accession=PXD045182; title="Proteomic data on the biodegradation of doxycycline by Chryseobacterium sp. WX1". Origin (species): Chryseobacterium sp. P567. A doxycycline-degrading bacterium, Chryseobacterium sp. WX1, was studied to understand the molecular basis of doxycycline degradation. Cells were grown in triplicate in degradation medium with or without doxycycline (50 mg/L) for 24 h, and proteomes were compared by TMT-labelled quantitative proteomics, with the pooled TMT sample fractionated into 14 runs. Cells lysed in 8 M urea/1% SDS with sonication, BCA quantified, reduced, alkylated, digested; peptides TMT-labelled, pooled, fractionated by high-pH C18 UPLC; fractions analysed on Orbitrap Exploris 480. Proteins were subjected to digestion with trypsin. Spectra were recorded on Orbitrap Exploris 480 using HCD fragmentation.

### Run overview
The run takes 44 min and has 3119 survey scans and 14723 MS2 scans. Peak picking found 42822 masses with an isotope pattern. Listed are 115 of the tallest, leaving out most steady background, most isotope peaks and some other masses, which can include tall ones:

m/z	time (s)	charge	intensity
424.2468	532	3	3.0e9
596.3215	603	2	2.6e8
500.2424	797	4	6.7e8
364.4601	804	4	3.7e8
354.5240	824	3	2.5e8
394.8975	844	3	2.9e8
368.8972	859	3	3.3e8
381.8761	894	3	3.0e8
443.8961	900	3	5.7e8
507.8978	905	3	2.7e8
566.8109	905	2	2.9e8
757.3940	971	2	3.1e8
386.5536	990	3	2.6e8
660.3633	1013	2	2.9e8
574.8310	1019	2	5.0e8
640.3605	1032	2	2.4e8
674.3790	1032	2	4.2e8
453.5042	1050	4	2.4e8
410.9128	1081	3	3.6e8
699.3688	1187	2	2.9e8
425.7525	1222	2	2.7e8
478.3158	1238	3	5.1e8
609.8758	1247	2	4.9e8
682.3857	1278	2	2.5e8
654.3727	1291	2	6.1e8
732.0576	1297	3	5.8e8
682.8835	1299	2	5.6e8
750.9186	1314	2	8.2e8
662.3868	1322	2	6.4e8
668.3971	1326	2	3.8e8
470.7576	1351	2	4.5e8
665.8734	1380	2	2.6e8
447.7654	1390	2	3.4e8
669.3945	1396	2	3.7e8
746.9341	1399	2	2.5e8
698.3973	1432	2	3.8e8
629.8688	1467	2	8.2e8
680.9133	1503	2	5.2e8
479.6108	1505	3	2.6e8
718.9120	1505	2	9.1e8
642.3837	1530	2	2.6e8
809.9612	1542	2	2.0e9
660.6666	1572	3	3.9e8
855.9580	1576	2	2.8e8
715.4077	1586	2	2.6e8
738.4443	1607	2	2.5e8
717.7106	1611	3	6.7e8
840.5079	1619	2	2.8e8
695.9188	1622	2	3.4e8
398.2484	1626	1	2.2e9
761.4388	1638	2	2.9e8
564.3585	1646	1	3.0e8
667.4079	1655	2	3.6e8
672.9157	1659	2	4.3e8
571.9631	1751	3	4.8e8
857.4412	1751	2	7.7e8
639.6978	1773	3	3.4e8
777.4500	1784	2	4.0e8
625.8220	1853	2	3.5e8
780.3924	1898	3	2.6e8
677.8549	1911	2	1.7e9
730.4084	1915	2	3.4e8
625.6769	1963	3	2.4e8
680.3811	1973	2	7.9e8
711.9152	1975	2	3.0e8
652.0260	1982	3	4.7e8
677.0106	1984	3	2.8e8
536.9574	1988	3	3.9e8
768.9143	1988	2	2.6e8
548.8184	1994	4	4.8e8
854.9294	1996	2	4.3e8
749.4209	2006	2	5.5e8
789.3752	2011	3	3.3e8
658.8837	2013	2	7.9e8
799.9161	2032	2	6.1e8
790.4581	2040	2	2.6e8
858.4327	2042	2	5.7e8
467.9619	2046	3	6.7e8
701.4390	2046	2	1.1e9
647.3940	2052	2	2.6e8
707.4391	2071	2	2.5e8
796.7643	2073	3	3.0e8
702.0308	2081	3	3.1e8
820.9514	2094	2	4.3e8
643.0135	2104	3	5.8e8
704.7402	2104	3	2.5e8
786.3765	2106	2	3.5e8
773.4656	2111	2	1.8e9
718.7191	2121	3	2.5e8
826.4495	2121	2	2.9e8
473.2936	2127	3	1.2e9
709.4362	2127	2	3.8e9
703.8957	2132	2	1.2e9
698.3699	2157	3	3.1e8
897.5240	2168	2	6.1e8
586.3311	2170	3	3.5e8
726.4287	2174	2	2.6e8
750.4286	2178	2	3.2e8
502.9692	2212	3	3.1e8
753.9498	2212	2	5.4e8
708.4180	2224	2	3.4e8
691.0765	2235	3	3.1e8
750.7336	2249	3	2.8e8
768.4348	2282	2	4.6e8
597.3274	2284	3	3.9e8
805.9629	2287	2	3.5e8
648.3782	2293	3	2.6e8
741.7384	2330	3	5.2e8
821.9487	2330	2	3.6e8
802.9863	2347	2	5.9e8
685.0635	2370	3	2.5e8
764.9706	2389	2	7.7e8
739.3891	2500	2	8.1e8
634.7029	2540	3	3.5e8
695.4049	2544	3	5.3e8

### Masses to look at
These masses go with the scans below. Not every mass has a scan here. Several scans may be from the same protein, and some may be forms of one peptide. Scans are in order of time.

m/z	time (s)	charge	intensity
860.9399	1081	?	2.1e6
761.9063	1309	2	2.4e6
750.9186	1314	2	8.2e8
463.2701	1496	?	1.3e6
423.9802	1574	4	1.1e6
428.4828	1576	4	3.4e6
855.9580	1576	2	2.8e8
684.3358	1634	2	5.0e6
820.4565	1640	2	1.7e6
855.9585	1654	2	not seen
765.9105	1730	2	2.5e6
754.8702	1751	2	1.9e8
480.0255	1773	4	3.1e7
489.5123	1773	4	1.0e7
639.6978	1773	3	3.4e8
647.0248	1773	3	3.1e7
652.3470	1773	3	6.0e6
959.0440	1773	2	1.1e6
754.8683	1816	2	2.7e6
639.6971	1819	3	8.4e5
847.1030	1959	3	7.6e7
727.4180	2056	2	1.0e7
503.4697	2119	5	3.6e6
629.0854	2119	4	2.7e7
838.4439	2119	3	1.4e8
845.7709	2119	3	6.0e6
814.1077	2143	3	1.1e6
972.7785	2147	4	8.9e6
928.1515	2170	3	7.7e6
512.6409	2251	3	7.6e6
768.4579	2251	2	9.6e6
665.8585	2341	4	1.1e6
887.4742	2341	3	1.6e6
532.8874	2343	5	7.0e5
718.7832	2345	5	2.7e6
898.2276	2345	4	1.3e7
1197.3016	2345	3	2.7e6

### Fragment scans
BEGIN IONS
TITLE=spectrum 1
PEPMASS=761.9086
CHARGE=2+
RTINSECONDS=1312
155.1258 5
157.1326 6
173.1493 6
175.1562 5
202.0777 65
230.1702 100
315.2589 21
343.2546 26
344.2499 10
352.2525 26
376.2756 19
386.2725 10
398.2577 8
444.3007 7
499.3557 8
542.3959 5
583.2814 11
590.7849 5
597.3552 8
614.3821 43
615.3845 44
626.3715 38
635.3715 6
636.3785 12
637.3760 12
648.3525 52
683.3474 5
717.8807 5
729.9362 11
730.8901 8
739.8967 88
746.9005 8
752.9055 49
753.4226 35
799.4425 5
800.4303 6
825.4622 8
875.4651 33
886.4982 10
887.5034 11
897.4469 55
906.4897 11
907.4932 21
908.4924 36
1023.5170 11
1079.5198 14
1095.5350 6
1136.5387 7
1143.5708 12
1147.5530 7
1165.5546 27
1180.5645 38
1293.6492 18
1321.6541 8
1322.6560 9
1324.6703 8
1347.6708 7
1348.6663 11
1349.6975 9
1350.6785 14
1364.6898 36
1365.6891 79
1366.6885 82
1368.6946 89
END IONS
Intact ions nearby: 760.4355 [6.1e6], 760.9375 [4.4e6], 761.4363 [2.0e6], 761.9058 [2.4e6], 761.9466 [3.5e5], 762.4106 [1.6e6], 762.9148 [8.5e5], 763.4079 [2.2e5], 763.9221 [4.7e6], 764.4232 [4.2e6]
Fragment annotation: 230.1702 is cleaved tag | 315.2589 is a1 | 343.2546 is b1 | 376.2756 is y1 | 444.3007 is b2 | 590.7849 is y9++ | 626.3715 is y3 | 752.9055 is prec-H2O++ | 897.4469 is b7 | 1079.5198 is y8 | 1147.5530 is b9 | 1180.5645 is y9
Peptide matches: {"(+229.16)-ITGTTGDYSK(+229.16) plus a sodium ion in place of a proton (+21.982 Da), site not determined": "30%"}

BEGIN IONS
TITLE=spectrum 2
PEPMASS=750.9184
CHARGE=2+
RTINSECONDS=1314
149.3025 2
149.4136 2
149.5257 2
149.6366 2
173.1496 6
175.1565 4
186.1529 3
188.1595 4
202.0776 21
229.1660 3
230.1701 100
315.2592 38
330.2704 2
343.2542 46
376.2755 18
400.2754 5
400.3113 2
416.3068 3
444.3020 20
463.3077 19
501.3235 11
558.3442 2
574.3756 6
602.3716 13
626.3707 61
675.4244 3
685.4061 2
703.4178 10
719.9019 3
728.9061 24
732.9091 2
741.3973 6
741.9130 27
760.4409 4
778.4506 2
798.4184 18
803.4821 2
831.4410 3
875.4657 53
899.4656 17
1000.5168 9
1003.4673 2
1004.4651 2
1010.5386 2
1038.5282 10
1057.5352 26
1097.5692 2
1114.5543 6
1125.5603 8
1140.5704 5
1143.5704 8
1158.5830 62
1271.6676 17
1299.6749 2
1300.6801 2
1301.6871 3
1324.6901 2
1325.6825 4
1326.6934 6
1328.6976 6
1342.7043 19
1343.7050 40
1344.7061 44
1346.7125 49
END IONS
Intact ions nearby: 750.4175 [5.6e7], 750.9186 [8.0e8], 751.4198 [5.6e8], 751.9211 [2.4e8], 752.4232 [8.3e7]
Fragment annotation: 230.1701 is cleaved tag | 315.2592 is a1 | 343.2542 is b1 | 376.2755 is y1 | 416.3068 is a2 | 444.3020 is b2 | 463.3077 is y2 | 501.3235 is b3 | 574.3756 is a4 | 602.3716 is b4 | 626.3707 is y3 | 675.4244 is a5 | 685.4061 is b5-H2O | 703.4178 is b5 | 741.3973 is y4 | 741.9130 is prec-H2O++ | 760.4409 is b6 | 798.4184 is y5 | 875.4657 is b7 | 899.4656 is y6 | 1000.5168 is y7 | 1010.5386 is a8 | 1038.5282 is b8 | 1057.5352 is y8 | 1097.5692 is a9 | 1125.5603 is b9 | 1140.5704 is y9-H2O | 1158.5830 is y9
Peptide matches: {"(+229.16)-ITGTTGDYSK(+229.16)": "99%"}

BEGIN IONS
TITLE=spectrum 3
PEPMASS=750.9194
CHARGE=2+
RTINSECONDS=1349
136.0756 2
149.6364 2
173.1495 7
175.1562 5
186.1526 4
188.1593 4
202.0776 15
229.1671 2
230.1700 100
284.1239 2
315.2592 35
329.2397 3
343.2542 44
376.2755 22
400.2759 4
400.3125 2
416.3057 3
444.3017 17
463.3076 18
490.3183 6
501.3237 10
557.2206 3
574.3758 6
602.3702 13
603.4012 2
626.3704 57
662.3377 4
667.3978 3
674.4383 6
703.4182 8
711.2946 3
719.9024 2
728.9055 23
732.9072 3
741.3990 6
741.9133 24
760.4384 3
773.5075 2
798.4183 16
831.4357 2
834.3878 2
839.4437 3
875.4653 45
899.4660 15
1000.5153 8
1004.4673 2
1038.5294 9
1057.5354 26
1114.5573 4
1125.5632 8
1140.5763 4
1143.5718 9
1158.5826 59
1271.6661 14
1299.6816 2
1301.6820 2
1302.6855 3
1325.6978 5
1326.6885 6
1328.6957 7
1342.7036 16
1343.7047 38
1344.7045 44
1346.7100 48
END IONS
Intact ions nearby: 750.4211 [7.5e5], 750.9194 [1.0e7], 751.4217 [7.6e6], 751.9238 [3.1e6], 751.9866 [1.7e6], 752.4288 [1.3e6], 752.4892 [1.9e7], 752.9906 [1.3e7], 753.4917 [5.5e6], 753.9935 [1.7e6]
The same precursor as scan 2. The peaks in common include scan 2's y2, y3, y4, y5, y6, y7, y8 and y9.
Fragment annotation: 136.0756 is immonium Y | 230.1700 is cleaved tag | 315.2592 is a1 | 343.2542 is b1 | 376.2755 is y1 | 416.3057 is a2 | 444.3017 is b2 | 463.3076 is y2 | 501.3237 is b3 | 574.3758 is a4 | 602.3702 is b4 | 626.3704 is y3 | 703.4182 is b5 | 741.3990 is y4 | 741.9133 is prec-H2O++ | 760.4384 is b6 | 798.4183 is y5 | 875.4653 is b7 | 899.4660 is y6 | 1000.5153 is y7 | 1038.5294 is b8 | 1057.5354 is y8 | 1125.5632 is b9 | 1140.5763 is y9-H2O | 1158.5826 is y9
Peptide matches: {"(+229.16)-ITGTTGDYSK(+229.16)": "99%"}

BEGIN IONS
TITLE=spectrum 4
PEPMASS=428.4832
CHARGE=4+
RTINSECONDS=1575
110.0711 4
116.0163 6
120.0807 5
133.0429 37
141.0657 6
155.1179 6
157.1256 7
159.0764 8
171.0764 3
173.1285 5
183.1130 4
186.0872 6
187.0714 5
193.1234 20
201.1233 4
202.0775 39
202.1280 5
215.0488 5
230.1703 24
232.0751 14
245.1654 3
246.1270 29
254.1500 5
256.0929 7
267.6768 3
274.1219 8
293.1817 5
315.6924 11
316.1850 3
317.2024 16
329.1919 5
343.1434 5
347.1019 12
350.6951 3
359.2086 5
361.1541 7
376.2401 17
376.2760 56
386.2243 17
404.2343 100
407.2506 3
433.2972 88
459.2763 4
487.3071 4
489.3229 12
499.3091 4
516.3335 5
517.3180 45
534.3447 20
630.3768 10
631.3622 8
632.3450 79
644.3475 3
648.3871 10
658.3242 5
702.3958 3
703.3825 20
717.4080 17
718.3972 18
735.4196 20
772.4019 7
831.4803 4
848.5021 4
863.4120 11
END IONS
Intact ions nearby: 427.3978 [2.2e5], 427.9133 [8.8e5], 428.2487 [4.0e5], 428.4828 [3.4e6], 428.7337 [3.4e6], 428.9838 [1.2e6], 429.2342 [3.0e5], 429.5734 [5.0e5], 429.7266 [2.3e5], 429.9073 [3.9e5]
Fragment annotation: 133.0429 is immonium C(cam) | 141.0657 is int TG-H2O | 159.0764 is int TG | 173.1285 is int SL-CO | 183.1130 is int SL-H2O | 187.0714 is int DA | 201.1233 is int SL | 230.1703 is cleaved tag | 232.0751 is int AC(+57.02) | 246.1270 is int C(+57.02)L-CO | 267.6768 is y3++ | 274.1219 is int C(+57.02)L | 315.6924 is y4-H2O++ | 316.1850 is y4-NH3++ | 317.2024 is b1 | 343.1434 is int C(+57.02)LS-H2O | 347.1019 is int DAC(+57.02) | 359.2086 is y5-H2O++ | 361.1541 is int C(+57.02)LS | 376.2401 is a2 | 376.2760 is y1 | 386.2243 is b2-H2O | 404.2343 is b2 | 433.2972 is y2 | 489.3229 is a3 | 499.3091 is b3-H2O | 516.3335 is y3-H2O | 517.3180 is b3 | 534.3447 is y3 | 630.3768 is y4-H2O | 631.3622 is y4-NH3 | 632.3450 is b4 | 648.3871 is y4 | 703.3825 is b5 | 717.4080 is y5-H2O | 718.3972 is y5-NH3 | 735.4196 is y5 | 831.4803 is y6-NH3 | 848.5021 is y6 | 863.4120 is b6
Peptide matches: {"(+229.16)-SSLDAC(+57.02)LSNTGK(+229.16)": "99%"}

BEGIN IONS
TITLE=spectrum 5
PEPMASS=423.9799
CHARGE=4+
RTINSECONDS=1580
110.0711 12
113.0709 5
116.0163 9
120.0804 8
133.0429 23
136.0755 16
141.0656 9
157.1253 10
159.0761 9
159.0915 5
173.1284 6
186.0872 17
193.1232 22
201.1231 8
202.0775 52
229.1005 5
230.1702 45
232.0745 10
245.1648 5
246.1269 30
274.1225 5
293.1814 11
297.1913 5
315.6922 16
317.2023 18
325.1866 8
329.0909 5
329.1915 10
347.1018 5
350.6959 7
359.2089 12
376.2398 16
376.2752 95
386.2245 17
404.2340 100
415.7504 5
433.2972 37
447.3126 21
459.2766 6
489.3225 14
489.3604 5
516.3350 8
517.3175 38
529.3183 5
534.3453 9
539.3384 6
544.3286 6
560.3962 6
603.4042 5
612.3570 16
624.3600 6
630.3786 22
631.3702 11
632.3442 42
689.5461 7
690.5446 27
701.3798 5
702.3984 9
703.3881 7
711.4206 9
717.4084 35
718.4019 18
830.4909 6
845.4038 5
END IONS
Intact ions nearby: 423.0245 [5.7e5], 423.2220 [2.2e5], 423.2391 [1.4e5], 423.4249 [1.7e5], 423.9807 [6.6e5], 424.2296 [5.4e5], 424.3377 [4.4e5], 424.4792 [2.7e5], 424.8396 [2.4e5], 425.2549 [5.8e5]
Against scan 4, the neutral mass is about 18.01 Da lighter. Shared peaks include scan 4's b1, b2, b3, b4, b5, y1 and y2. Shifted by that mass: scan 4's y3 to 516.3350, y4 to 630.3786, y5 to 717.4084, y6 to 830.4909.
Fragment annotation: 113.0709 is int T(-18.01)G-CO | 133.0429 is immonium C(cam) | 141.0656 is int T(-18.01)G | 173.1284 is int SL-CO | 201.1231 is int SL | 230.1702 is cleaved tag | 232.0745 is int AC(+57.02) | 246.1269 is int C(+57.02)L-CO | 274.1225 is int C(+57.02)L | 315.6922 is y4++ | 317.2023 is b1 | 347.1018 is int DAC(+57.02) | 350.6959 is y5-NH3++ | 359.2089 is y5++ | 376.2398 is a2 | 376.2752 is y1 | 386.2245 is b2-H2O | 404.2340 is b2 | 415.7504 is y6++ | 433.2972 is y2 | 489.3225 is a3 | 516.3350 is y3 | 517.3175 is b3 | 630.3786 is y4 | 632.3442 is b4 | 703.3881 is b5 | 717.4084 is y5 | 830.4909 is y6 | 845.4038 is b6-H2O
Peptide matches: {"(+229.16)-SSLDAC(+57.02)LSNT(-18.01)GK(+229.16)": "70%", "(+229.16)-SSLDAC(+57.02)LS(-18.01)NTGK(+229.16)": "15%"}
The doubt is over which residue is modified.

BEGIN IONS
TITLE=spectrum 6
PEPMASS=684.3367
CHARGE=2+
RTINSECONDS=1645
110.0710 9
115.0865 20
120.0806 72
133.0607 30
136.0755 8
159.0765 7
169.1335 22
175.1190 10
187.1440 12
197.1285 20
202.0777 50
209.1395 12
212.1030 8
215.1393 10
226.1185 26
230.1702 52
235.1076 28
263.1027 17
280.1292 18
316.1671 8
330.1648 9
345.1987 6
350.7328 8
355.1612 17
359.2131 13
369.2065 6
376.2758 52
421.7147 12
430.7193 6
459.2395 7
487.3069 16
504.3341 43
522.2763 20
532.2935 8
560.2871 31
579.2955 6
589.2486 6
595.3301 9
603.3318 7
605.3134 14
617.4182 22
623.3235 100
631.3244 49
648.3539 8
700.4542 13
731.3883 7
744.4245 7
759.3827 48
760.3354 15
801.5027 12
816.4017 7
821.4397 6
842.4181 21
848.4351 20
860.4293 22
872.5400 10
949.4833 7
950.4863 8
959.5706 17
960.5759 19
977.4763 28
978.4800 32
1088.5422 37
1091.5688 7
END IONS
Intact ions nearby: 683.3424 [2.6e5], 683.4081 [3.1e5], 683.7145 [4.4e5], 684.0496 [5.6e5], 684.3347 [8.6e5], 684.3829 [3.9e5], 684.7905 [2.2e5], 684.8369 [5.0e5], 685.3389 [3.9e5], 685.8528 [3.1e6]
Fragment annotation: 120.0806 is immonium F | 133.0607 is y1 | 230.1702 is cleaved tag | 263.1027 is y2-NH3 | 280.1292 is y2 | 330.1648 is int TLD | 345.1987 is b1 | 459.2395 is b2 | 532.2935 is a3 | 560.2871 is b3 | 603.3318 is a4 | 631.3244 is b4 | 731.3883 is a5 | 759.3827 is b5 | 842.4181 is b6-H2O | 860.4293 is b6 | 1088.5422 is b8
Peptide matches: {"(+229.16)-DNTAQTLDFN": "99%"}

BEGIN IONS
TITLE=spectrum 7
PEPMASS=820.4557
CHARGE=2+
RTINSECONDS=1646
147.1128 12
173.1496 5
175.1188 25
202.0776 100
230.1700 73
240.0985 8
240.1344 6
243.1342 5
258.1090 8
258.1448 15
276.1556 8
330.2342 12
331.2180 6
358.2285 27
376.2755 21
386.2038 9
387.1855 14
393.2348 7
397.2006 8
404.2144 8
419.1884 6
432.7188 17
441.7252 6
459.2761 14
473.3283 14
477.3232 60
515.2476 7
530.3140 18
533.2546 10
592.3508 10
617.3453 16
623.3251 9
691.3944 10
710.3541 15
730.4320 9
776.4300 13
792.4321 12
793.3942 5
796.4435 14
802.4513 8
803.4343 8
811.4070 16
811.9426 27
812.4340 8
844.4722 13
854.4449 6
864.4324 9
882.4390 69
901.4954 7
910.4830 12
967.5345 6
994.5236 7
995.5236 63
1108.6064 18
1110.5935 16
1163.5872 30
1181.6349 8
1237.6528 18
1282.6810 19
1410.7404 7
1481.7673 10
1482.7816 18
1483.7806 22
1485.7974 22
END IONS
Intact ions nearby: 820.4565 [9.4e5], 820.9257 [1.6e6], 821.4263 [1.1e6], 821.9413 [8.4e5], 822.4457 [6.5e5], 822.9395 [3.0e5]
Fragment annotation: 230.1700 is cleaved tag | 330.2342 is a1 | 358.2285 is b1 | 376.2755 is y1 | 386.2038 is int ASLN | 459.2761 is b2 | 477.3232 is y2 | 530.3140 is b3 | 592.3508 is y3 | 617.3453 is b4 | 730.4320 is b5 | 796.4435 is y5 | 811.9426 is prec-NH3++ | 844.4722 is b6 | 901.4954 is b7 | 910.4830 is y6 | 1110.5935 is y8 | 1163.5872 is b9 | 1181.6349 is y9 | 1282.6810 is y10
Peptide matches: {"(+229.16)-QTASLNGFDTK(+229.16)": "99%"}

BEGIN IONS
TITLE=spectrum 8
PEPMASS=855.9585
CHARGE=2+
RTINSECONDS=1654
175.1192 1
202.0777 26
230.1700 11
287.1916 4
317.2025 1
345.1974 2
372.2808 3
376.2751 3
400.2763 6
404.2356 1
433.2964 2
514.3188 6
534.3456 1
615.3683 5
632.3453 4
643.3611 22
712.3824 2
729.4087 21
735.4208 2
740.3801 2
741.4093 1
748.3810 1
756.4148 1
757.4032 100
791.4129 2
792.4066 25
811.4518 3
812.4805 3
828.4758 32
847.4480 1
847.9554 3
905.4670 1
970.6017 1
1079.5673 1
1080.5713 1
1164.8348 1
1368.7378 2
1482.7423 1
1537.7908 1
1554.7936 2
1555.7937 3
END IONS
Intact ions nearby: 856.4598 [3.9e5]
The same neutral mass as scan 4, in a different charge state. Recurring here: scan 4's b1, b2, b4, y1, y2, y3 and y5.
Fragment annotation: 230.1700 is cleaved tag | 317.2025 is b1 | 376.2751 is y1 | 404.2356 is b2 | 433.2964 is y2 | 534.3456 is y3 | 632.3453 is b4 | 735.4208 is y5 | 847.4480 is prec-NH3++ | 1079.5673 is y8 | 1080.5713 is y8 isotope
Peptide matches: {"(+229.16)-SSLDAC(+57.02)LSNTGK(+229.16)": "90%"}

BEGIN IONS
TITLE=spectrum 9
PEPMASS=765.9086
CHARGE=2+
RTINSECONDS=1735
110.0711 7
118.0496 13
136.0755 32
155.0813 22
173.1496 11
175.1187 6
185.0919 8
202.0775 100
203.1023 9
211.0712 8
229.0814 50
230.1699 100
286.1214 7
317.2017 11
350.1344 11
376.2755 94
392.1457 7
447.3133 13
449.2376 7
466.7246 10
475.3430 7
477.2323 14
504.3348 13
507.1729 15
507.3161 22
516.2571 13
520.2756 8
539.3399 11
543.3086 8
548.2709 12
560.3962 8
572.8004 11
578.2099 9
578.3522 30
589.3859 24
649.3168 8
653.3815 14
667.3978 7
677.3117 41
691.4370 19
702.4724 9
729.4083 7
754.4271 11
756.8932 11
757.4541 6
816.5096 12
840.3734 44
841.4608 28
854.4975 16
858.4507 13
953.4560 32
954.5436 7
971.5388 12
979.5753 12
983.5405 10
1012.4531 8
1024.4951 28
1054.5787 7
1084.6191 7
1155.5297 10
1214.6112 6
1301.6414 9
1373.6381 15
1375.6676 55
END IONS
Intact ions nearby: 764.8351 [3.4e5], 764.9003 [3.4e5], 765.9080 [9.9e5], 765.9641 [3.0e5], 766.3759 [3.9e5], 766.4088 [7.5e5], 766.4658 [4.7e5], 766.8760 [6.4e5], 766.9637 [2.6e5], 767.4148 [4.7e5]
Fragment annotation: 136.0755 is immonium Y | 230.1699 is cleaved tag | 317.2017 is b1 | 376.2755 is y1 | 449.2376 is a2 | 477.2323 is b2 | 507.3161 is y2 | 520.2756 is a3 | 548.2709 is b3 | 578.3522 is y3 | 649.3168 is a4 | 677.3117 is b4 | 691.4370 is y4 | 756.8932 is prec-H2O++ | 840.3734 is b5 | 854.4975 is y5 | 953.4560 is b6 | 983.5405 is y6 | 1024.4951 is b7 | 1054.5787 is y7 | 1155.5297 is b8 | 1214.6112 is y8
Peptide matches: {"(+229.16)-SC(+57.02)AEYIAMK(+229.16)": "99%"}

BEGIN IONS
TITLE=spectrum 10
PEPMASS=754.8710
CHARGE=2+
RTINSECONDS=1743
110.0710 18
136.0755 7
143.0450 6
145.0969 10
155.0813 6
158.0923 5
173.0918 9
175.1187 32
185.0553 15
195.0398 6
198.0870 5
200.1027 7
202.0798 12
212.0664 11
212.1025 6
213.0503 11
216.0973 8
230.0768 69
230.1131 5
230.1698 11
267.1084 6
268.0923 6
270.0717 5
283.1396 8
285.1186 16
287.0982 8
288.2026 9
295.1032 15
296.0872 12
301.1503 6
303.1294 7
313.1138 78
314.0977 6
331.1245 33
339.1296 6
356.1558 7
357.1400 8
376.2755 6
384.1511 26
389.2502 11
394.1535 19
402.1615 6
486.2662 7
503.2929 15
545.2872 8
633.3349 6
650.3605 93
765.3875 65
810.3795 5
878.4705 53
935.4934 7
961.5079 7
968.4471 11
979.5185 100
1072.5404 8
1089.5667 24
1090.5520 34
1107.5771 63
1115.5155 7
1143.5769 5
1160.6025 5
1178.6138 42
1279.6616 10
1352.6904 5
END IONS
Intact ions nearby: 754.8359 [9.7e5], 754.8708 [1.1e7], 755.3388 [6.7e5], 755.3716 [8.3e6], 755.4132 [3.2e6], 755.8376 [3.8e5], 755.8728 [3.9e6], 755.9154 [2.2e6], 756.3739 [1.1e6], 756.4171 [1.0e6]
Fragment annotation: 145.0969 is int TA-CO | 155.0813 is int TA-H2O | 158.0923 is y1-NH3 | 173.0918 is int TA | 175.1187 is y1 | 198.0870 is int NT-H2O | 200.1027 is int AQ | 202.0798 is a2 | 212.0664 is b2-H2O | 212.1025 is int QT-H2O | 213.0503 is b2-NH3 | 216.0973 is int NT | 230.0768 is b2 | 230.1131 is int QT | 283.1396 is int TAQ-H2O | 288.2026 is y2 | 301.1503 is int TAQ | 303.1294 is a3 | 313.1138 is b3-H2O | 314.0977 is b3-NH3 | 331.1245 is b3 | 384.1511 is b4-H2O | 389.2502 is y3 | 402.1615 is b4 | 486.2662 is y4-NH3 | 503.2929 is y4 | 545.2872 is y9-H2O++ | 633.3349 is y5-NH3 | 650.3605 is y5 | 765.3875 is y6 | 878.4705 is y7 | 961.5079 is y8-H2O | 979.5185 is y8 | 1089.5667 is y9-H2O | 1090.5520 is y9-NH3 | 1107.5771 is y9 | 1160.6025 is y10-H2O | 1178.6138 is y10 | 1279.6616 is y11
Peptide matches: {"DNTAQTLDFNTLR": "99%"}

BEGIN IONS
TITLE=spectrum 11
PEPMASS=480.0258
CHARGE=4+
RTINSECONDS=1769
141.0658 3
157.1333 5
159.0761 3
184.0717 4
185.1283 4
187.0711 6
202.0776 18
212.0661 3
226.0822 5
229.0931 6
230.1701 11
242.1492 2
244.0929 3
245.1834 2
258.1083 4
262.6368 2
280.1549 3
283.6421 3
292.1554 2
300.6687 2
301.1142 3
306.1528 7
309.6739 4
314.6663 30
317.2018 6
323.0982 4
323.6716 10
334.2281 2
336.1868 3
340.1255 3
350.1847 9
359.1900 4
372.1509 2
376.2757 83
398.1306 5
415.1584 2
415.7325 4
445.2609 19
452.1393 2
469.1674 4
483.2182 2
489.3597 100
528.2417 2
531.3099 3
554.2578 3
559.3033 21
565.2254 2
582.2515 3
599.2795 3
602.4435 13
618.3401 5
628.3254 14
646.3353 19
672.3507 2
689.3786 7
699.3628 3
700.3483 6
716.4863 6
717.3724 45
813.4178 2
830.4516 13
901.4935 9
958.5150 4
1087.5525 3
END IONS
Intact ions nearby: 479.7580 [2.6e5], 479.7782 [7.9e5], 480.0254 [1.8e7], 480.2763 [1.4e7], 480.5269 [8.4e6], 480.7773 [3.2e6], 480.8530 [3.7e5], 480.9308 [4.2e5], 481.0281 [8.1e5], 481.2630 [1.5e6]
Fragment annotation: 141.0658 is int SA-H2O | 157.1333 is int AL-CO | 159.0761 is int SA | 185.1283 is int AL | 187.0711 is int GE | 226.0822 is int EN-H2O | 229.0931 is int NN | 230.1701 is cleaved tag | 242.1492 is int LAG | 244.0929 is int EN | 245.1834 is y2++ | 258.1083 is int AGE | 301.1142 is int GEN | 317.2018 is b1 | 372.1509 is int AGEN | 376.2757 is y1 | 415.1584 is int GENN | 445.2609 is b2 | 489.3597 is y2 | 531.3099 is a3 | 559.3033 is b3 | 602.4435 is y3 | 618.3401 is a4 | 628.3254 is b4-H2O | 646.3353 is b4 | 689.3786 is a5 | 699.3628 is b5-H2O | 700.3483 is b5-NH3 | 716.4863 is y4 | 717.3724 is b5 | 830.4516 is b6 | 901.4935 is b7 | 958.5150 is b8 | 1087.5525 is b9
Peptide matches: {"(+229.16)-SQNSALAGENNLLK(+229.16)": "99%"}

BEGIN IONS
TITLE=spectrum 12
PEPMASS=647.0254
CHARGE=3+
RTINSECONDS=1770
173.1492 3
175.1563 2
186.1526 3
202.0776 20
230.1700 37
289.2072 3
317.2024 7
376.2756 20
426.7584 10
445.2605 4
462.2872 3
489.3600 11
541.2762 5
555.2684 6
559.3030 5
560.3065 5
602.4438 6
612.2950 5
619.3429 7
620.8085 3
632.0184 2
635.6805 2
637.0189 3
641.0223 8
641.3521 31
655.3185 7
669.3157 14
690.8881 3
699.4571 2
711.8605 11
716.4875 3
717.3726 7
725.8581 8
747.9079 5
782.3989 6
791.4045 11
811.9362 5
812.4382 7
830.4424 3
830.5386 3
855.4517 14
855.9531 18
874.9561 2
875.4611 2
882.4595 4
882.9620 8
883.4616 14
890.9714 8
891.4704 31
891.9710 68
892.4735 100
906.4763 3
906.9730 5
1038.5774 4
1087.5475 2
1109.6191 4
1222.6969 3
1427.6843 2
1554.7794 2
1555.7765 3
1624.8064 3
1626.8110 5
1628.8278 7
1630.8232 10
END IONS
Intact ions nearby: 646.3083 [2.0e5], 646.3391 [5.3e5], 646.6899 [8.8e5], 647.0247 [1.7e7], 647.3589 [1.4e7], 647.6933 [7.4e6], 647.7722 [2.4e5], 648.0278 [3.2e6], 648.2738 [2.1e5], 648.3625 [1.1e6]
Fragment annotation: none made
Peptide matches: unidentified

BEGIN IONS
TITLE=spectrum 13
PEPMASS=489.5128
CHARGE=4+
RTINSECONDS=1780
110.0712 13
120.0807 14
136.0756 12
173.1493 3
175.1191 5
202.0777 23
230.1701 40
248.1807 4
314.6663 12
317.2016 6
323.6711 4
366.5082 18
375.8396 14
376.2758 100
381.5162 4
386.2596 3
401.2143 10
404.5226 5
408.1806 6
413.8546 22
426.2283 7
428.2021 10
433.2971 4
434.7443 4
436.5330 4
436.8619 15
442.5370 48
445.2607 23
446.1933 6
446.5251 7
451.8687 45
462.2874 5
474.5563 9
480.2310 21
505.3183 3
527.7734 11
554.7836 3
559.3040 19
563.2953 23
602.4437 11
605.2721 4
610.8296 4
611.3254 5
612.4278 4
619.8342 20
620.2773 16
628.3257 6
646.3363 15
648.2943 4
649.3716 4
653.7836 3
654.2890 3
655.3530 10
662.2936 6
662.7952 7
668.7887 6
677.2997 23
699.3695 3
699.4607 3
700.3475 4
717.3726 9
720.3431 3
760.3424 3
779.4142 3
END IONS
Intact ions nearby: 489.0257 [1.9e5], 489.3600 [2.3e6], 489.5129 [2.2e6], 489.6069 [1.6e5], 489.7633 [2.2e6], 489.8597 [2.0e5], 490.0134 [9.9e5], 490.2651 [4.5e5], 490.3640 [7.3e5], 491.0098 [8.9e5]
Compared with scan 11, this peptide measures about 37.95 Da heavier. The peaks in common include scan 11's b1, b2, b3, b4, b5, y1 and y3.
Fragment annotation: 230.1701 is cleaved tag | 317.2016 is b1 | 376.2758 is y1 | 445.2607 is b2 | 527.7734 is y7++ | 554.7836 is y8-NH3++ | 559.3040 is b3 | 563.2953 is y8++ | 602.4437 is y3 | 610.8296 is y9-H2O++ | 611.3254 is y9-NH3++ | 619.8342 is y9++ | 628.3257 is b4-H2O | 646.3363 is b4 | 655.3530 is y10++ | 699.4607 is y4-NH3 | 700.3475 is b5-NH3 | 717.3726 is b5
Peptide matches: {"(+229.16)-SQNSALAGENNLLK(+229.16) + a calcium ion in place of two protons (+37.947 Da) (site open)": "90%"}

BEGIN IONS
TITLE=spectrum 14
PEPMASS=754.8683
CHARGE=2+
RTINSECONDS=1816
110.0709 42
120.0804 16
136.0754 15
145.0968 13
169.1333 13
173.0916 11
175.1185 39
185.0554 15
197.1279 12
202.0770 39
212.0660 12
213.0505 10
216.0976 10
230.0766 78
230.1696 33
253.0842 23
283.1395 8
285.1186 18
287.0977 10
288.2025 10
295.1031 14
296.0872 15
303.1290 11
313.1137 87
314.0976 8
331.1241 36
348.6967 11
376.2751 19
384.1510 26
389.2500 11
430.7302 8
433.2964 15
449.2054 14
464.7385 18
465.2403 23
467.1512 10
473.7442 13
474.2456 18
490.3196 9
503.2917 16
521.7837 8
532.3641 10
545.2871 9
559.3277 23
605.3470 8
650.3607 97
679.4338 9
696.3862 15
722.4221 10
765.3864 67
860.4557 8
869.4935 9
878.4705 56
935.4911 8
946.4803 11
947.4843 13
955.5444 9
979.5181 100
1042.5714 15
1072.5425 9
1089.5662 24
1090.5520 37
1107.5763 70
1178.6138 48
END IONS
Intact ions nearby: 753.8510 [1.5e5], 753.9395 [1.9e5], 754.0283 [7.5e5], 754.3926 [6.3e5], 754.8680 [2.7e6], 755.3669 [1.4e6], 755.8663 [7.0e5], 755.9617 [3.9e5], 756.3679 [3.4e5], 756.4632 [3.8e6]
Same precursor as scan 10. Recurring here: that scan's y3, y4, y5, y6, y7, y8, y9 and y10.
Fragment annotation: 120.0804 is immonium F | 145.0968 is int TA-CO | 173.0916 is int TA | 175.1185 is y1 | 212.0660 is b2-H2O | 213.0505 is b2-NH3 | 216.0976 is int NT | 230.0766 is b2 | 288.2025 is y2 | 303.1290 is a3 | 313.1137 is b3-H2O | 314.0976 is b3-NH3 | 331.1241 is b3 | 384.1510 is b4-H2O | 389.2500 is y3 | 430.7302 is y7-H2O++ | 503.2917 is y4 | 545.2871 is y9-H2O++ | 650.3607 is y5 | 765.3864 is y6 | 860.4557 is y7-H2O | 878.4705 is y7 | 979.5181 is y8 | 1089.5662 is y9-H2O | 1090.5520 is y9-NH3 | 1107.5763 is y9 | 1178.6138 is y10
Peptide matches: {"DNTAQTLDFNTLR": "99%"}

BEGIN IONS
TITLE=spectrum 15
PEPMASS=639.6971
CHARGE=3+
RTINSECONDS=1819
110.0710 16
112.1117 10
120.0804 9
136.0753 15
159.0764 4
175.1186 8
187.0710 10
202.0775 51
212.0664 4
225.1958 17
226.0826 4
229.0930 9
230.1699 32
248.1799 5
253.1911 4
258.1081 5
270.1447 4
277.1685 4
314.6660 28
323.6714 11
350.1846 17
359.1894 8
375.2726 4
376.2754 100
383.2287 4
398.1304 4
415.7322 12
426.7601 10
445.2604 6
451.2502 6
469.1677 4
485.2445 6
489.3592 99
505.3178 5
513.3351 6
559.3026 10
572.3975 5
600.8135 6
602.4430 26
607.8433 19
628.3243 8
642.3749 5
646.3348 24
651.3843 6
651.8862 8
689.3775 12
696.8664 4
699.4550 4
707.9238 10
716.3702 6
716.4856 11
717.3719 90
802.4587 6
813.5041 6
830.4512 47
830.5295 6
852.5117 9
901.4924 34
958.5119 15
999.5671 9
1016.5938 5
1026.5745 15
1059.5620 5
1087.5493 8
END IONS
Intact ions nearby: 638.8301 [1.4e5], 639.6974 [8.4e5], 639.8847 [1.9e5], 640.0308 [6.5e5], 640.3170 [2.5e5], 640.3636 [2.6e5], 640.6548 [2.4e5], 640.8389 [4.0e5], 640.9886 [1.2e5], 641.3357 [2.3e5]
Same neutral mass as scan 11, in a different charge state. Recurring here: scan 11's b6, b7, b8, b9, y1, y2, y3 and y4.
Fragment annotation: 159.0764 is int SA | 187.0710 is int GE | 229.0930 is int NN | 230.1699 is cleaved tag | 258.1081 is int AGE | 376.2754 is y1 | 445.2604 is b2 | 489.3592 is y2 | 559.3026 is b3 | 602.4430 is y3 | 628.3243 is b4-H2O | 646.3348 is b4 | 689.3775 is a5 | 699.4550 is y4-NH3 | 716.4856 is y4 | 717.3719 is b5 | 802.4587 is a6 | 813.5041 is y5-NH3 | 830.4512 is b6 | 830.5295 is y5 | 901.4924 is b7 | 958.5119 is b8 | 999.5671 is y7-NH3 | 1016.5938 is y7 | 1059.5620 is a9 | 1087.5493 is b9
Peptide matches: {"(+229.16)-SQNSALAGENNLLK(+229.16)": "99%"}

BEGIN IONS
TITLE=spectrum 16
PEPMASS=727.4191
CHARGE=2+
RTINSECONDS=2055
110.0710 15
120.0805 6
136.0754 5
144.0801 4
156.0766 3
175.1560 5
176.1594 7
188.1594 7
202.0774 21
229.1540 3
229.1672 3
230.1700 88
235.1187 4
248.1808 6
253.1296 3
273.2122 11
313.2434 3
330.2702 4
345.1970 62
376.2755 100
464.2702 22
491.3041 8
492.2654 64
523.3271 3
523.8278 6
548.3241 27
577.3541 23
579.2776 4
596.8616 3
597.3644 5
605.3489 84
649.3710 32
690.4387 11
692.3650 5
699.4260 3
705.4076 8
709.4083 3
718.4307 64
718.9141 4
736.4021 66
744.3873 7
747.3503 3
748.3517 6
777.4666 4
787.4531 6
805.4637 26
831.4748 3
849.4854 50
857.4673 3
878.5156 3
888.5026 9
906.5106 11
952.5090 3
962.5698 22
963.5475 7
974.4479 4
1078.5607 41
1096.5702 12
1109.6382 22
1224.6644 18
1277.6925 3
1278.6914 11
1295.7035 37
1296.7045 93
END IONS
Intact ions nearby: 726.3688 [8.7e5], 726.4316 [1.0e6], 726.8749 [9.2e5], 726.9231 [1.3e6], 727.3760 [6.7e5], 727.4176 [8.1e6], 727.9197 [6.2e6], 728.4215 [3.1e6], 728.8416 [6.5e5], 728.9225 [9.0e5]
Fragment annotation: 120.0805 is immonium F | 230.1700 is cleaved tag | 345.1970 is b1 | 376.2755 is y1 | 464.2702 is a2 | 491.3041 is y2 | 492.2654 is b2 | 548.3241 is y3 | 577.3541 is a3 | 605.3489 is b3 | 649.3710 is y4 | 690.4387 is a4 | 718.4307 is b4 | 736.4021 is y5 | 777.4666 is a5 | 787.4531 is b5-H2O | 805.4637 is b5 | 831.4748 is y6-H2O | 849.4854 is y6 | 878.5156 is a6 | 888.5026 is b6-H2O | 906.5106 is b6 | 962.5698 is y7 | 1078.5607 is b8 | 1109.6382 is y8
Peptide matches: {"(+229.16)-DFLLSTGDK(+229.16)": "99%"}

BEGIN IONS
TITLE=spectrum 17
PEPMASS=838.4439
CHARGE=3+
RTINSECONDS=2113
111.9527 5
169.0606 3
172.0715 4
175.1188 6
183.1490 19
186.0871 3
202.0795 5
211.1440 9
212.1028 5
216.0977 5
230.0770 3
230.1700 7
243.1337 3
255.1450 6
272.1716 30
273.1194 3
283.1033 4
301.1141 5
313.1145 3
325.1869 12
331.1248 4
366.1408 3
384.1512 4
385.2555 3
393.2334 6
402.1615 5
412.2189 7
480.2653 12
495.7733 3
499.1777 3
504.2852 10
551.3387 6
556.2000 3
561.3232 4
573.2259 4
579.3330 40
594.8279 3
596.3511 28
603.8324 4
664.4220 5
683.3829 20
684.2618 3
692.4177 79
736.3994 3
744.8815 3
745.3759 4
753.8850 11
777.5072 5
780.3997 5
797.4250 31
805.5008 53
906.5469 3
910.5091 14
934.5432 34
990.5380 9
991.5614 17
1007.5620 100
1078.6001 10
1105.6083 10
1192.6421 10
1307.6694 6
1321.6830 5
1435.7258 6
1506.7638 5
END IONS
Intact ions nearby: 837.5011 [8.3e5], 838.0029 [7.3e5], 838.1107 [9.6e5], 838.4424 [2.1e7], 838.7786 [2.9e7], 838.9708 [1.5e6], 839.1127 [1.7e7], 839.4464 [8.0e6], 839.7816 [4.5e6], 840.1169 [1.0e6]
Fragment annotation: 172.0715 is int GN | 175.1188 is y1 | 183.1490 is int PL-CO | 186.0871 is int NA | 211.1440 is int PL | 212.1028 is int PN | 216.0977 is int NT | 230.0770 is int DN | 230.1700 is cleaved tag | 243.1337 is int IE | 255.1450 is y2-NH3 | 272.1716 is y2 | 273.1194 is int GNT | 283.1033 is int EGN-H2O | 301.1141 is int EGN | 313.1145 is int NTD-H2O | 325.1869 is int PLN | 331.1248 is int NTD | 385.2555 is y3 | 393.2334 is b1 | 402.1615 is int EGNT | 412.2189 is int PLNS | 480.2653 is b2 | 495.7733 is y9-NH3++ | 504.2852 is y9++ | 551.3387 is a3 | 561.3232 is b3-H2O | 579.3330 is b3 | 596.3511 is y5 | 664.4220 is a4 | 683.3829 is y6 | 692.4177 is b4 | 777.5072 is a5 | 780.3997 is y7-NH3 | 797.4250 is y7 | 805.5008 is b5 | 906.5469 is a6 | 910.5091 is y8 | 934.5432 is b6 | 990.5380 is y9-NH3 | 991.5614 is b7 | 1007.5620 is y9 | 1078.6001 is y10 | 1105.6083 is b8 | 1192.6421 is y11 | 1307.6694 is y12 | 1321.6830 is b10 | 1435.7258 is b11 | 1506.7638 is b12
Peptide matches: {"(+229.16)-YSVLIEGNTDNAPLNSPNLPR": "99%"}

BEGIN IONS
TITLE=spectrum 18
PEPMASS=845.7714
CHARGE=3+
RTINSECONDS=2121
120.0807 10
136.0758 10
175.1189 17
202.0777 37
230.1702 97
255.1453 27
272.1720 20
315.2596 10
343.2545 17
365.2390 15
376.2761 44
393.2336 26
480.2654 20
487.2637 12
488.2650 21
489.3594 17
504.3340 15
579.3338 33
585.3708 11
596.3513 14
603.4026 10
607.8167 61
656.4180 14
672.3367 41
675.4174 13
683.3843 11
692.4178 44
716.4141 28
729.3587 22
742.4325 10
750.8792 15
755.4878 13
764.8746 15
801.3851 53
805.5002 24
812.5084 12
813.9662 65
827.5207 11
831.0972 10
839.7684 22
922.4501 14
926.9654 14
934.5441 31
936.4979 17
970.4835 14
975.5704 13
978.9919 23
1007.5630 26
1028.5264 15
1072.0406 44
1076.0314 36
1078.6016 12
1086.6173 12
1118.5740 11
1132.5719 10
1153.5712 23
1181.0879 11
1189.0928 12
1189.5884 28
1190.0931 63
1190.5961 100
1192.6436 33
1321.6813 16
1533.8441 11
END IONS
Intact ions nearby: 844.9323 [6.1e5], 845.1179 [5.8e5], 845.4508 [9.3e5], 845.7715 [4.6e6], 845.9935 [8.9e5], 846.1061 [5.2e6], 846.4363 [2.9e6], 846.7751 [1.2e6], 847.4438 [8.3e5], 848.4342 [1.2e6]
Compared with scan 17, this peptide measures about 21.98 Da heavier. Shared peaks include that scan's b6, y1, y2, y5, y6, y9, y10 and y11.
Fragment annotation: 136.0758 is immonium Y | 175.1189 is y1 | 230.1702 is cleaved tag | 255.1453 is y2-NH3 | 272.1720 is y2 | 365.2390 is a1 | 393.2336 is b1 | 480.2654 is b2 | 579.3338 is b3 | 596.3513 is y5 | 683.3843 is y6 | 692.4178 is b4 | 801.3851 is y15++ | 805.5002 is b5 | 839.7684 is prec-H2O+++ | 922.4501 is y17++ | 934.5441 is b6 | 970.4835 is y18-NH3++ | 978.9919 is y18++ | 1007.5630 is y9 | 1028.5264 is y19++ | 1072.0406 is y20++ | 1078.6016 is y10 | 1192.6436 is y11
Peptide matches: {"(+229.16)-YSVLIEGNTDNAPLNSPNLPR, carrying a sodium ion in place of a proton (+21.982 Da) at an undetermined site": "90%"}

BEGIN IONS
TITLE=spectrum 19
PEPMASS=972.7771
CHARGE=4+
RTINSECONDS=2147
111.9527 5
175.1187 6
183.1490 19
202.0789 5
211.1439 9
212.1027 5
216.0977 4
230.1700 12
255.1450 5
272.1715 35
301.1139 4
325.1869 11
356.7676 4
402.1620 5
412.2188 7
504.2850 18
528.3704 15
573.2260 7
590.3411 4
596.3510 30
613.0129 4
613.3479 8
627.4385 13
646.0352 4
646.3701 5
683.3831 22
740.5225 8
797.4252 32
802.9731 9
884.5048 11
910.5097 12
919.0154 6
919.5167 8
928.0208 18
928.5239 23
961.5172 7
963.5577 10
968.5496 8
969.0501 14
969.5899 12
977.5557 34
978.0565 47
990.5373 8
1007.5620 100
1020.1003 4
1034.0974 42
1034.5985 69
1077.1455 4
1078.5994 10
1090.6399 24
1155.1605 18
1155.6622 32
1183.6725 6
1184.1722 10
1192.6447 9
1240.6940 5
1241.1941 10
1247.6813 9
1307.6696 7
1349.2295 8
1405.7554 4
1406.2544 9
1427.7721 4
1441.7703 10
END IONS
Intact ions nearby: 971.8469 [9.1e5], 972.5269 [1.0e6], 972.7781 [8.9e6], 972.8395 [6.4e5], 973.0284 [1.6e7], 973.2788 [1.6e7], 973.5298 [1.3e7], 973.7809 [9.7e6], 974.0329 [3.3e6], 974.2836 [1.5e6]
Relative to scan 17, this peptide measures about 1374.77 Da heavier. Recurring here: scan 17's y6, y7, y8, y9, y9++, y10, y11 and y12.
Fragment annotation: 175.1187 is y1 | 183.1490 is int PL-CO | 211.1439 is int PL | 212.1027 is int PN | 216.0977 is int NT | 230.1700 is cleaved tag | 255.1450 is y2-NH3 | 272.1715 is y2 | 301.1139 is int EGN | 325.1869 is int PLN | 402.1620 is int EGNT | 412.2188 is int PLNS | 504.2850 is y9++ | 528.3704 is b3 | 596.3510 is y5 | 627.4385 is b4 | 683.3831 is y6 | 740.5225 is b5 | 797.4252 is y7 | 802.9731 is b10++ | 884.5048 is b11++ | 910.5097 is y8 | 919.0154 is b12-H2O++ | 919.5167 is b12-NH3++ | 928.0208 is b12++ | 928.5239 is b12++ isotope | 968.5496 is b13-H2O++ | 969.0501 is b13-NH3++ | 969.5899 is b7 | 977.5557 is b13++ | 978.0565 is b13++ isotope | 990.5373 is y9-NH3 | 1007.5620 is y9 | 1034.0974 is b14++ | 1034.5985 is b14++ isotope | 1078.5994 is y10 | 1090.6399 is b15++ | 1155.1605 is b16++ | 1155.6622 is b16++ isotope | 1183.6725 is b17++ | 1184.1722 is b17++ isotope | 1192.6447 is y11 | 1240.6940 is b18++ | 1241.1941 is b18++ isotope | 1247.6813 is b9 | 1307.6696 is y12 | 1405.7554 is b21++ | 1406.2544 is b21++ isotope
Peptide matches: {"VAK(+229.16)VINDYDK(+229.16)YSVLIEGNTDNAPLNSPNLPR": "99%"}

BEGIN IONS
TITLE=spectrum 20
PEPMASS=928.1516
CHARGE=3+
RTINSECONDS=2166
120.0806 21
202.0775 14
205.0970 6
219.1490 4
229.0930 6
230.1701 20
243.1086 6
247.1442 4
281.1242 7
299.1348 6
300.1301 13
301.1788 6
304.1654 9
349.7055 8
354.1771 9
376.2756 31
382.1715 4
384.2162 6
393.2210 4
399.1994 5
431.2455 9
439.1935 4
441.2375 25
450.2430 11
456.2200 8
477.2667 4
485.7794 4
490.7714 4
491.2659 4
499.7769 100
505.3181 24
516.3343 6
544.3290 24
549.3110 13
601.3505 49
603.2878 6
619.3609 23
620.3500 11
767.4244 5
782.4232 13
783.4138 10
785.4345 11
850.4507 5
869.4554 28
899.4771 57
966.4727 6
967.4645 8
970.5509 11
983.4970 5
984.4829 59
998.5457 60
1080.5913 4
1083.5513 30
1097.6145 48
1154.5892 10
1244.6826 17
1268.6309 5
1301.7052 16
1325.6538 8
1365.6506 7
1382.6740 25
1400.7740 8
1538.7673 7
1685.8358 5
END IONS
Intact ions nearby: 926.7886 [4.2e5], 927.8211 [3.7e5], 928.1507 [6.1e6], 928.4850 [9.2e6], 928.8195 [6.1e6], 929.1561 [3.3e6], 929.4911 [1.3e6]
Fragment annotation: 120.0806 is immonium F | 205.0970 is int FG | 219.1490 is int VF-CO | 229.0930 is int GGN | 230.1701 is cleaved tag | 243.1086 is int GNA | 247.1442 is int VF | 281.1242 is int PSN-H2O | 299.1348 is int PSN | 300.1301 is int GGNA | 301.1788 is y3-H2O++ | 304.1654 is int VFG | 376.2756 is y1 | 431.2455 is b2 | 505.3181 is y2 | 516.3343 is a3 | 544.3290 is b3 | 601.3505 is b4 | 619.3609 is y3 | 767.4244 is b6-H2O | 782.4232 is y4 | 785.4345 is b6 | 869.4554 is y5 | 899.4771 is b7 | 966.4727 is y6-H2O | 967.4645 is y6-NH3 | 970.5509 is a8 | 984.4829 is y6 | 998.5457 is b8 | 1080.5913 is b9-NH3 | 1083.5513 is y7 | 1097.6145 is b9 | 1154.5892 is y8 | 1244.6826 is b10 | 1268.6309 is y9 | 1301.7052 is b11 | 1325.6538 is y10 | 1365.6506 is y11-NH3 | 1382.6740 is y11 | 1400.7740 is b12 | 1538.7673 is y13 | 1685.8358 is y14
Peptide matches: {"(+229.16)-SNLGPSNVVFGVGGNAVN(+0.98)SYNEK(+229.16)": "98%"}

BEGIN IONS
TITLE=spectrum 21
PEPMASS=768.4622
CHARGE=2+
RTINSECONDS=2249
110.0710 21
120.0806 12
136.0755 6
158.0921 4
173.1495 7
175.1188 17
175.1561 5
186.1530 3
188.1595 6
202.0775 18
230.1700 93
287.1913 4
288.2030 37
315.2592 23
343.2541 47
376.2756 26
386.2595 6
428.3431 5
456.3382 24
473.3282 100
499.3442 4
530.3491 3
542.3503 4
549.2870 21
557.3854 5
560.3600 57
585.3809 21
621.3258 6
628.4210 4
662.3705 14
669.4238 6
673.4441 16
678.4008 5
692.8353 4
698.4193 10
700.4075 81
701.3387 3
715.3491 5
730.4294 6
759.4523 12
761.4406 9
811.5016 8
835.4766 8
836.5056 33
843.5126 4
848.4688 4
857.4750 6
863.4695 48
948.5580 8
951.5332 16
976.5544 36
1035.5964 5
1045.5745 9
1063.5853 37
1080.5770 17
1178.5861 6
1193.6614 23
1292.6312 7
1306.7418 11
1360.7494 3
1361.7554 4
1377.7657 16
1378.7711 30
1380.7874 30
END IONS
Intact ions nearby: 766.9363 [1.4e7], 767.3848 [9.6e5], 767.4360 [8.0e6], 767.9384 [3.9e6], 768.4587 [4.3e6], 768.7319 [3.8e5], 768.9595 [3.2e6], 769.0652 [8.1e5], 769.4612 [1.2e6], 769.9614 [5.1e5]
Fragment annotation: 136.0755 is immonium Y | 230.1700 is cleaved tag | 315.2592 is a1 | 343.2541 is b1 | 376.2756 is y1 | 428.3431 is a2 | 456.3382 is b2 | 473.3282 is y2 | 542.3503 is y3-H2O | 557.3854 is a3 | 560.3600 is y3 | 585.3809 is b3 | 673.4441 is y4 | 700.4075 is b4 | 759.4523 is prec-H2O++ | 835.4766 is a5 | 836.5056 is y5 | 863.4695 is b5 | 948.5580 is a6 | 951.5332 is y6 | 976.5544 is b6 | 1035.5964 is a7 | 1045.5745 is b7-H2O | 1063.5853 is b7 | 1080.5770 is y7 | 1193.6614 is y8
Peptide matches: {"(+229.16)-LLEDYISPK(+229.16)": "90%"}

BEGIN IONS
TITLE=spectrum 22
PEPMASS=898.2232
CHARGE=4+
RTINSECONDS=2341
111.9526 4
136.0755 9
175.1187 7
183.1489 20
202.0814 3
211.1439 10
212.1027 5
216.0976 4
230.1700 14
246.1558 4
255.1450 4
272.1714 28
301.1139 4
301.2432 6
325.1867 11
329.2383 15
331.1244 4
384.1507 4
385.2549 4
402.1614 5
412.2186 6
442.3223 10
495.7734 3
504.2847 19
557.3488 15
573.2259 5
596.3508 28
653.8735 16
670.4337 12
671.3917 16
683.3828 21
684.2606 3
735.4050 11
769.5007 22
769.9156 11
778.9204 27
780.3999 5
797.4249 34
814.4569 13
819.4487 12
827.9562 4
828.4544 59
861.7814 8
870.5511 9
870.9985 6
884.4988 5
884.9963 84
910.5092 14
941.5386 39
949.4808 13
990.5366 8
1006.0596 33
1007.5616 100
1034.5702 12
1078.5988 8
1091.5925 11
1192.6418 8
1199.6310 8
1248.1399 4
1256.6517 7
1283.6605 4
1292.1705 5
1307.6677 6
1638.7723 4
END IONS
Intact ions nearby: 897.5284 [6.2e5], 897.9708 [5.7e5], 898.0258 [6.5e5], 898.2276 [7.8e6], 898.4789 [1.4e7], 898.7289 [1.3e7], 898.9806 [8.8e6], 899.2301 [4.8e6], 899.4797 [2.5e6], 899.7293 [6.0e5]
Relative to scan 19, this peptide measures about 298.22 Da lighter. Shared peaks include scan 19's y6, y7, y8, y9, y9++, y10, y11 and y12. Shifted by that mass, divided by the ion's charge: scan 19's b9 to 949.4808 (b6 here), b10++ to 653.8735 (b7++ here), b11++ to 735.4050 (b8++ here), b12++ to 778.9204 (b9++ here), b13++ to 828.4544 (b10++ here).
Fragment annotation: 136.0755 is immonium Y | 175.1187 is y1 | 183.1489 is int PL-CO | 202.0814 is int NS | 211.1439 is int PL | 212.1027 is int PN | 216.0976 is int NT | 230.1700 is cleaved tag | 255.1450 is y2-NH3 | 272.1714 is y2 | 301.1139 is int EGN | 301.2432 is a1 | 325.1867 is int PLN | 329.2383 is b1 | 331.1244 is int NTD | 385.2549 is y3 | 402.1614 is int EGNT | 412.2186 is int PLNS | 442.3223 is b2 | 495.7734 is y9-NH3++ | 504.2847 is y9++ | 596.3508 is y5 | 653.8735 is b7++ | 671.3917 is b4 | 683.3828 is y6 | 735.4050 is b8++ | 769.9156 is b9-H2O++ | 778.9204 is b9++ | 780.3999 is y7-NH3 | 797.4249 is y7 | 819.4487 is b10-H2O++ | 828.4544 is b10++ | 884.9963 is b11++ | 910.5092 is y8 | 941.5386 is b12++ | 949.4808 is b6 | 990.5366 is y9-NH3 | 1006.0596 is b13++ | 1007.5616 is y9 | 1034.5702 is b14++ | 1078.5988 is y10 | 1091.5925 is b15++ | 1192.6418 is y11 | 1199.6310 is b17++ | 1248.1399 is b18-NH3++ | 1256.6517 is b18++ | 1283.6605 is b19-NH3++ | 1292.1705 is b19++ | 1307.6677 is y12
Peptide matches: {"(+229.16)-VINDYDK(+229.16)YSVLIEGNTDNAPLNSPNLPR": "90%"}

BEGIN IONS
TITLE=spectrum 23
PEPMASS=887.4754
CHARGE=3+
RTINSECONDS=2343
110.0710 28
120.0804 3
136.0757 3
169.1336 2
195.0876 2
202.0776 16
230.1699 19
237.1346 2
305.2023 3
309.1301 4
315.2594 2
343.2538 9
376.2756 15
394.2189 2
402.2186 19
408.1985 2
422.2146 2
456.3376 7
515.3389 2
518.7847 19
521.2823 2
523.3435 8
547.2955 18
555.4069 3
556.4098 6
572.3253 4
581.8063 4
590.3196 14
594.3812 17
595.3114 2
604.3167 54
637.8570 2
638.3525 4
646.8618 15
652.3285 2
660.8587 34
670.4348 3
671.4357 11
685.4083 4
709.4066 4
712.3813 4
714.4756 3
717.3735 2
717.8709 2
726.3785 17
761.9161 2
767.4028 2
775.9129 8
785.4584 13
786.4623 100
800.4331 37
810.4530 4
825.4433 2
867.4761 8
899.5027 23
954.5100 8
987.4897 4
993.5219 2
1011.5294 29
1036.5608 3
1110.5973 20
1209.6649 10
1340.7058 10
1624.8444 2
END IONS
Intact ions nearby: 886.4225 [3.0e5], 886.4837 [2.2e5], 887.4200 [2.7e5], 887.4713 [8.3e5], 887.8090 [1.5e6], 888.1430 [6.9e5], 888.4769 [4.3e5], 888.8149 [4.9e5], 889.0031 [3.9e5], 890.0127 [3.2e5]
Fragment annotation: 110.0710 is immonium H | 120.0804 is immonium F | 195.0876 is int HG | 230.1699 is cleaved tag | 237.1346 is int VH | 309.1301 is int HGN | 376.2756 is y1 | 402.2186 is b2 | 408.1985 is int VHGN | 422.2146 is int HGNI | 518.7847 is b8++ | 523.3435 is y2 | 547.2955 is b9++ | 572.3253 is b4 | 594.3812 is y3 | 595.3114 is b10-H2O++ | 604.3167 is b10++ | 660.8587 is b11++ | 685.4083 is b5 | 709.4066 is y4 | 717.3735 is b12-H2O++ | 717.8709 is b12-NH3++ | 726.3785 is b12++ | 767.4028 is b13-NH3++ | 775.9129 is b13++ | 800.4331 is b6 | 810.4530 is y5 | 825.4433 is b14++ | 867.4761 is y6 | 899.5027 is b7 | 954.5100 is y7 | 993.5219 is y8-H2O | 1011.5294 is y8 | 1036.5608 is b8 | 1110.5973 is y9 | 1209.6649 is y10 | 1340.7058 is y11 | 1624.8444 is y14
Peptide matches: {"(+229.16)-GN(+0.98)GLLDVHGNIMVVGSGTDAFK(+229.16)": "98%"}

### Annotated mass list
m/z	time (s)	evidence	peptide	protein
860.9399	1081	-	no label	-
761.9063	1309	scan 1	(+229.16)-ITGTTGDYSK(+229.16) and a sodium ion in place of a proton (+21.982 Da), position not fixed by the fragments (only a guess)	Malate dehydrogenase (A0A411DJG6), if the peptide is right
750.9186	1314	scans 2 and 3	(+229.16)-ITGTTGDYSK(+229.16)	Malate dehydrogenase (A0A411DJG6)
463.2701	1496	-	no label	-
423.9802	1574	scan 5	(+229.16)-SSLDAC(+57.02)LSNT(-18.01)GK(+229.16) (site uncertain)	OmpA-like domain-containing protein (A0A411DI26)
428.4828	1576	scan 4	(+229.16)-SSLDAC(+57.02)LSNTGK(+229.16)	OmpA-like domain-containing protein (A0A411DI26)
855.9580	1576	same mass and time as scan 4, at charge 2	(+229.16)-SSLDAC(+57.02)LSNTGK(+229.16)	OmpA-like domain-containing protein (A0A411DI26)
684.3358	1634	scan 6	(+229.16)-DNTAQTLDFN	T9SS type A sorting domain-containing protein (A0A411DSN7)
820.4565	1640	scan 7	(+229.16)-QTASLNGFDTK(+229.16)	Malate dehydrogenase (A0A411DJG6)
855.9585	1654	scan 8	(+229.16)-SSLDAC(+57.02)LSNTGK(+229.16)	OmpA-like domain-containing protein (A0A411DI26)
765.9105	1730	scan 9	(+229.16)-SC(+57.02)AEYIAMK(+229.16)	Malate dehydrogenase (A0A411DJG6)
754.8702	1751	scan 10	DNTAQTLDFNTLR	T9SS type A sorting domain-containing protein (A0A411DSN7)
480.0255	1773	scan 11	(+229.16)-SQNSALAGENNLLK(+229.16)	OmpA-like domain-containing protein (A0A411DI26)
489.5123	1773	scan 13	(+229.16)-SQNSALAGENNLLK(+229.16), carrying a calcium ion in place of two protons (+37.947 Da) at an undetermined site	OmpA-like domain-containing protein (A0A411DI26)
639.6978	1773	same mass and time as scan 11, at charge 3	(+229.16)-SQNSALAGENNLLK(+229.16)	OmpA-like domain-containing protein (A0A411DI26)
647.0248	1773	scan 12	no label	-
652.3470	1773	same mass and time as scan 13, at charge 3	(+229.16)-SQNSALAGENNLLK(+229.16) plus a calcium ion in place of two protons (+37.947 Da), site not determined	OmpA-like domain-containing protein (A0A411DI26)
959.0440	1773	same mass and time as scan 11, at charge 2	(+229.16)-SQNSALAGENNLLK(+229.16)	OmpA-like domain-containing protein (A0A411DI26)
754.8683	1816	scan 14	DNTAQTLDFNTLR	T9SS type A sorting domain-containing protein (A0A411DSN7)
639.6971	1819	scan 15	(+229.16)-SQNSALAGENNLLK(+229.16)	OmpA-like domain-containing protein (A0A411DI26)
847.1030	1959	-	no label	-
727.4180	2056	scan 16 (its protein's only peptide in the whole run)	(+229.16)-DFLLSTGDK(+229.16)	NADAR family protein (A0AAD0YV66) (rests on one peptide)
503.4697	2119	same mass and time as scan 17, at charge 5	(+229.16)-YSVLIEGNTDNAPLNSPNLPR	OmpA-like domain-containing protein (A0A411DI26)
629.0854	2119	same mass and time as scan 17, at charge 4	(+229.16)-YSVLIEGNTDNAPLNSPNLPR	OmpA-like domain-containing protein (A0A411DI26)
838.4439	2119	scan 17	(+229.16)-YSVLIEGNTDNAPLNSPNLPR	OmpA-like domain-containing protein (A0A411DI26)
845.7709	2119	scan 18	(+229.16)-YSVLIEGNTDNAPLNSPNLPR plus a sodium ion in place of a proton (+21.982 Da), site not determined	OmpA-like domain-containing protein (A0A411DI26)
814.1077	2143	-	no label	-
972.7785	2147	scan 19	VAK(+229.16)VINDYDK(+229.16)YSVLIEGNTDNAPLNSPNLPR	OmpA-like domain-containing protein (A0A411DI26)
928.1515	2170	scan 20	(+229.16)-SNLGPSNVVFGVGGNAVN(+0.98)SYNEK(+229.16)	T9SS type A sorting domain-containing protein (A0A411DSN7)
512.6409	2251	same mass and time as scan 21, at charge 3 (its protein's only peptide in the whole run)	(+229.16)-LLEDYISPK(+229.16)	Cupin-like domain-containing protein (A0A411DS56) (rests on one peptide)
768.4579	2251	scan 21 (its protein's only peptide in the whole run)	(+229.16)-LLEDYISPK(+229.16)	Cupin-like domain-containing protein (A0A411DS56) (rests on one peptide)
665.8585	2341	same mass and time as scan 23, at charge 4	(+229.16)-GN(+0.98)GLLDVHGNIMVVGSGTDAFK(+229.16)	T9SS type A sorting domain-containing protein (A0A411DSN7)
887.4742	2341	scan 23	(+229.16)-GN(+0.98)GLLDVHGNIMVVGSGTDAFK(+229.16)	T9SS type A sorting domain-containing protein (A0A411DSN7)
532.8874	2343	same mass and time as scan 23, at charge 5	(+229.16)-GN(+0.98)GLLDVHGNIMVVGSGTDAFK(+229.16)	T9SS type A sorting domain-containing protein (A0A411DSN7)
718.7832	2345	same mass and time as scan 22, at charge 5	(+229.16)-VINDYDK(+229.16)YSVLIEGNTDNAPLNSPNLPR	OmpA-like domain-containing protein (A0A411DI26)
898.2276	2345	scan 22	(+229.16)-VINDYDK(+229.16)YSVLIEGNTDNAPLNSPNLPR	OmpA-like domain-containing protein (A0A411DI26)
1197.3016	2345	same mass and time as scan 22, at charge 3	(+229.16)-VINDYDK(+229.16)YSVLIEGNTDNAPLNSPNLPR	OmpA-like domain-containing protein (A0A411DI26)

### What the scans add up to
- Scans 2, 3, 7 and 9: 3 peptides of Malate dehydrogenase (EU348_04575, A0A411DJG6, Chryseobacterium indologenes). These scans cover residues 14-22 and 47-67 of its 308 residues. Scan 1 may belong here too.
- Scans 4, 5, 8, 11, 13, 15, 17, 18, 19 and 22: 5 peptides of OmpA-like domain-containing protein (EU348_01860, A0A411DI26, Chryseobacterium indologenes). These scans cover residues 51-64, 72-83 and 172-202 of its 277 residues.
- Scans 6, 10, 14, 20 and 23: 4 peptides of T9SS type A sorting domain-containing protein (EU348_20210, A0A411DSN7, Chryseobacterium indologenes). These scans cover residues 49-70, 234-256 and 372-384 of its 657 residues.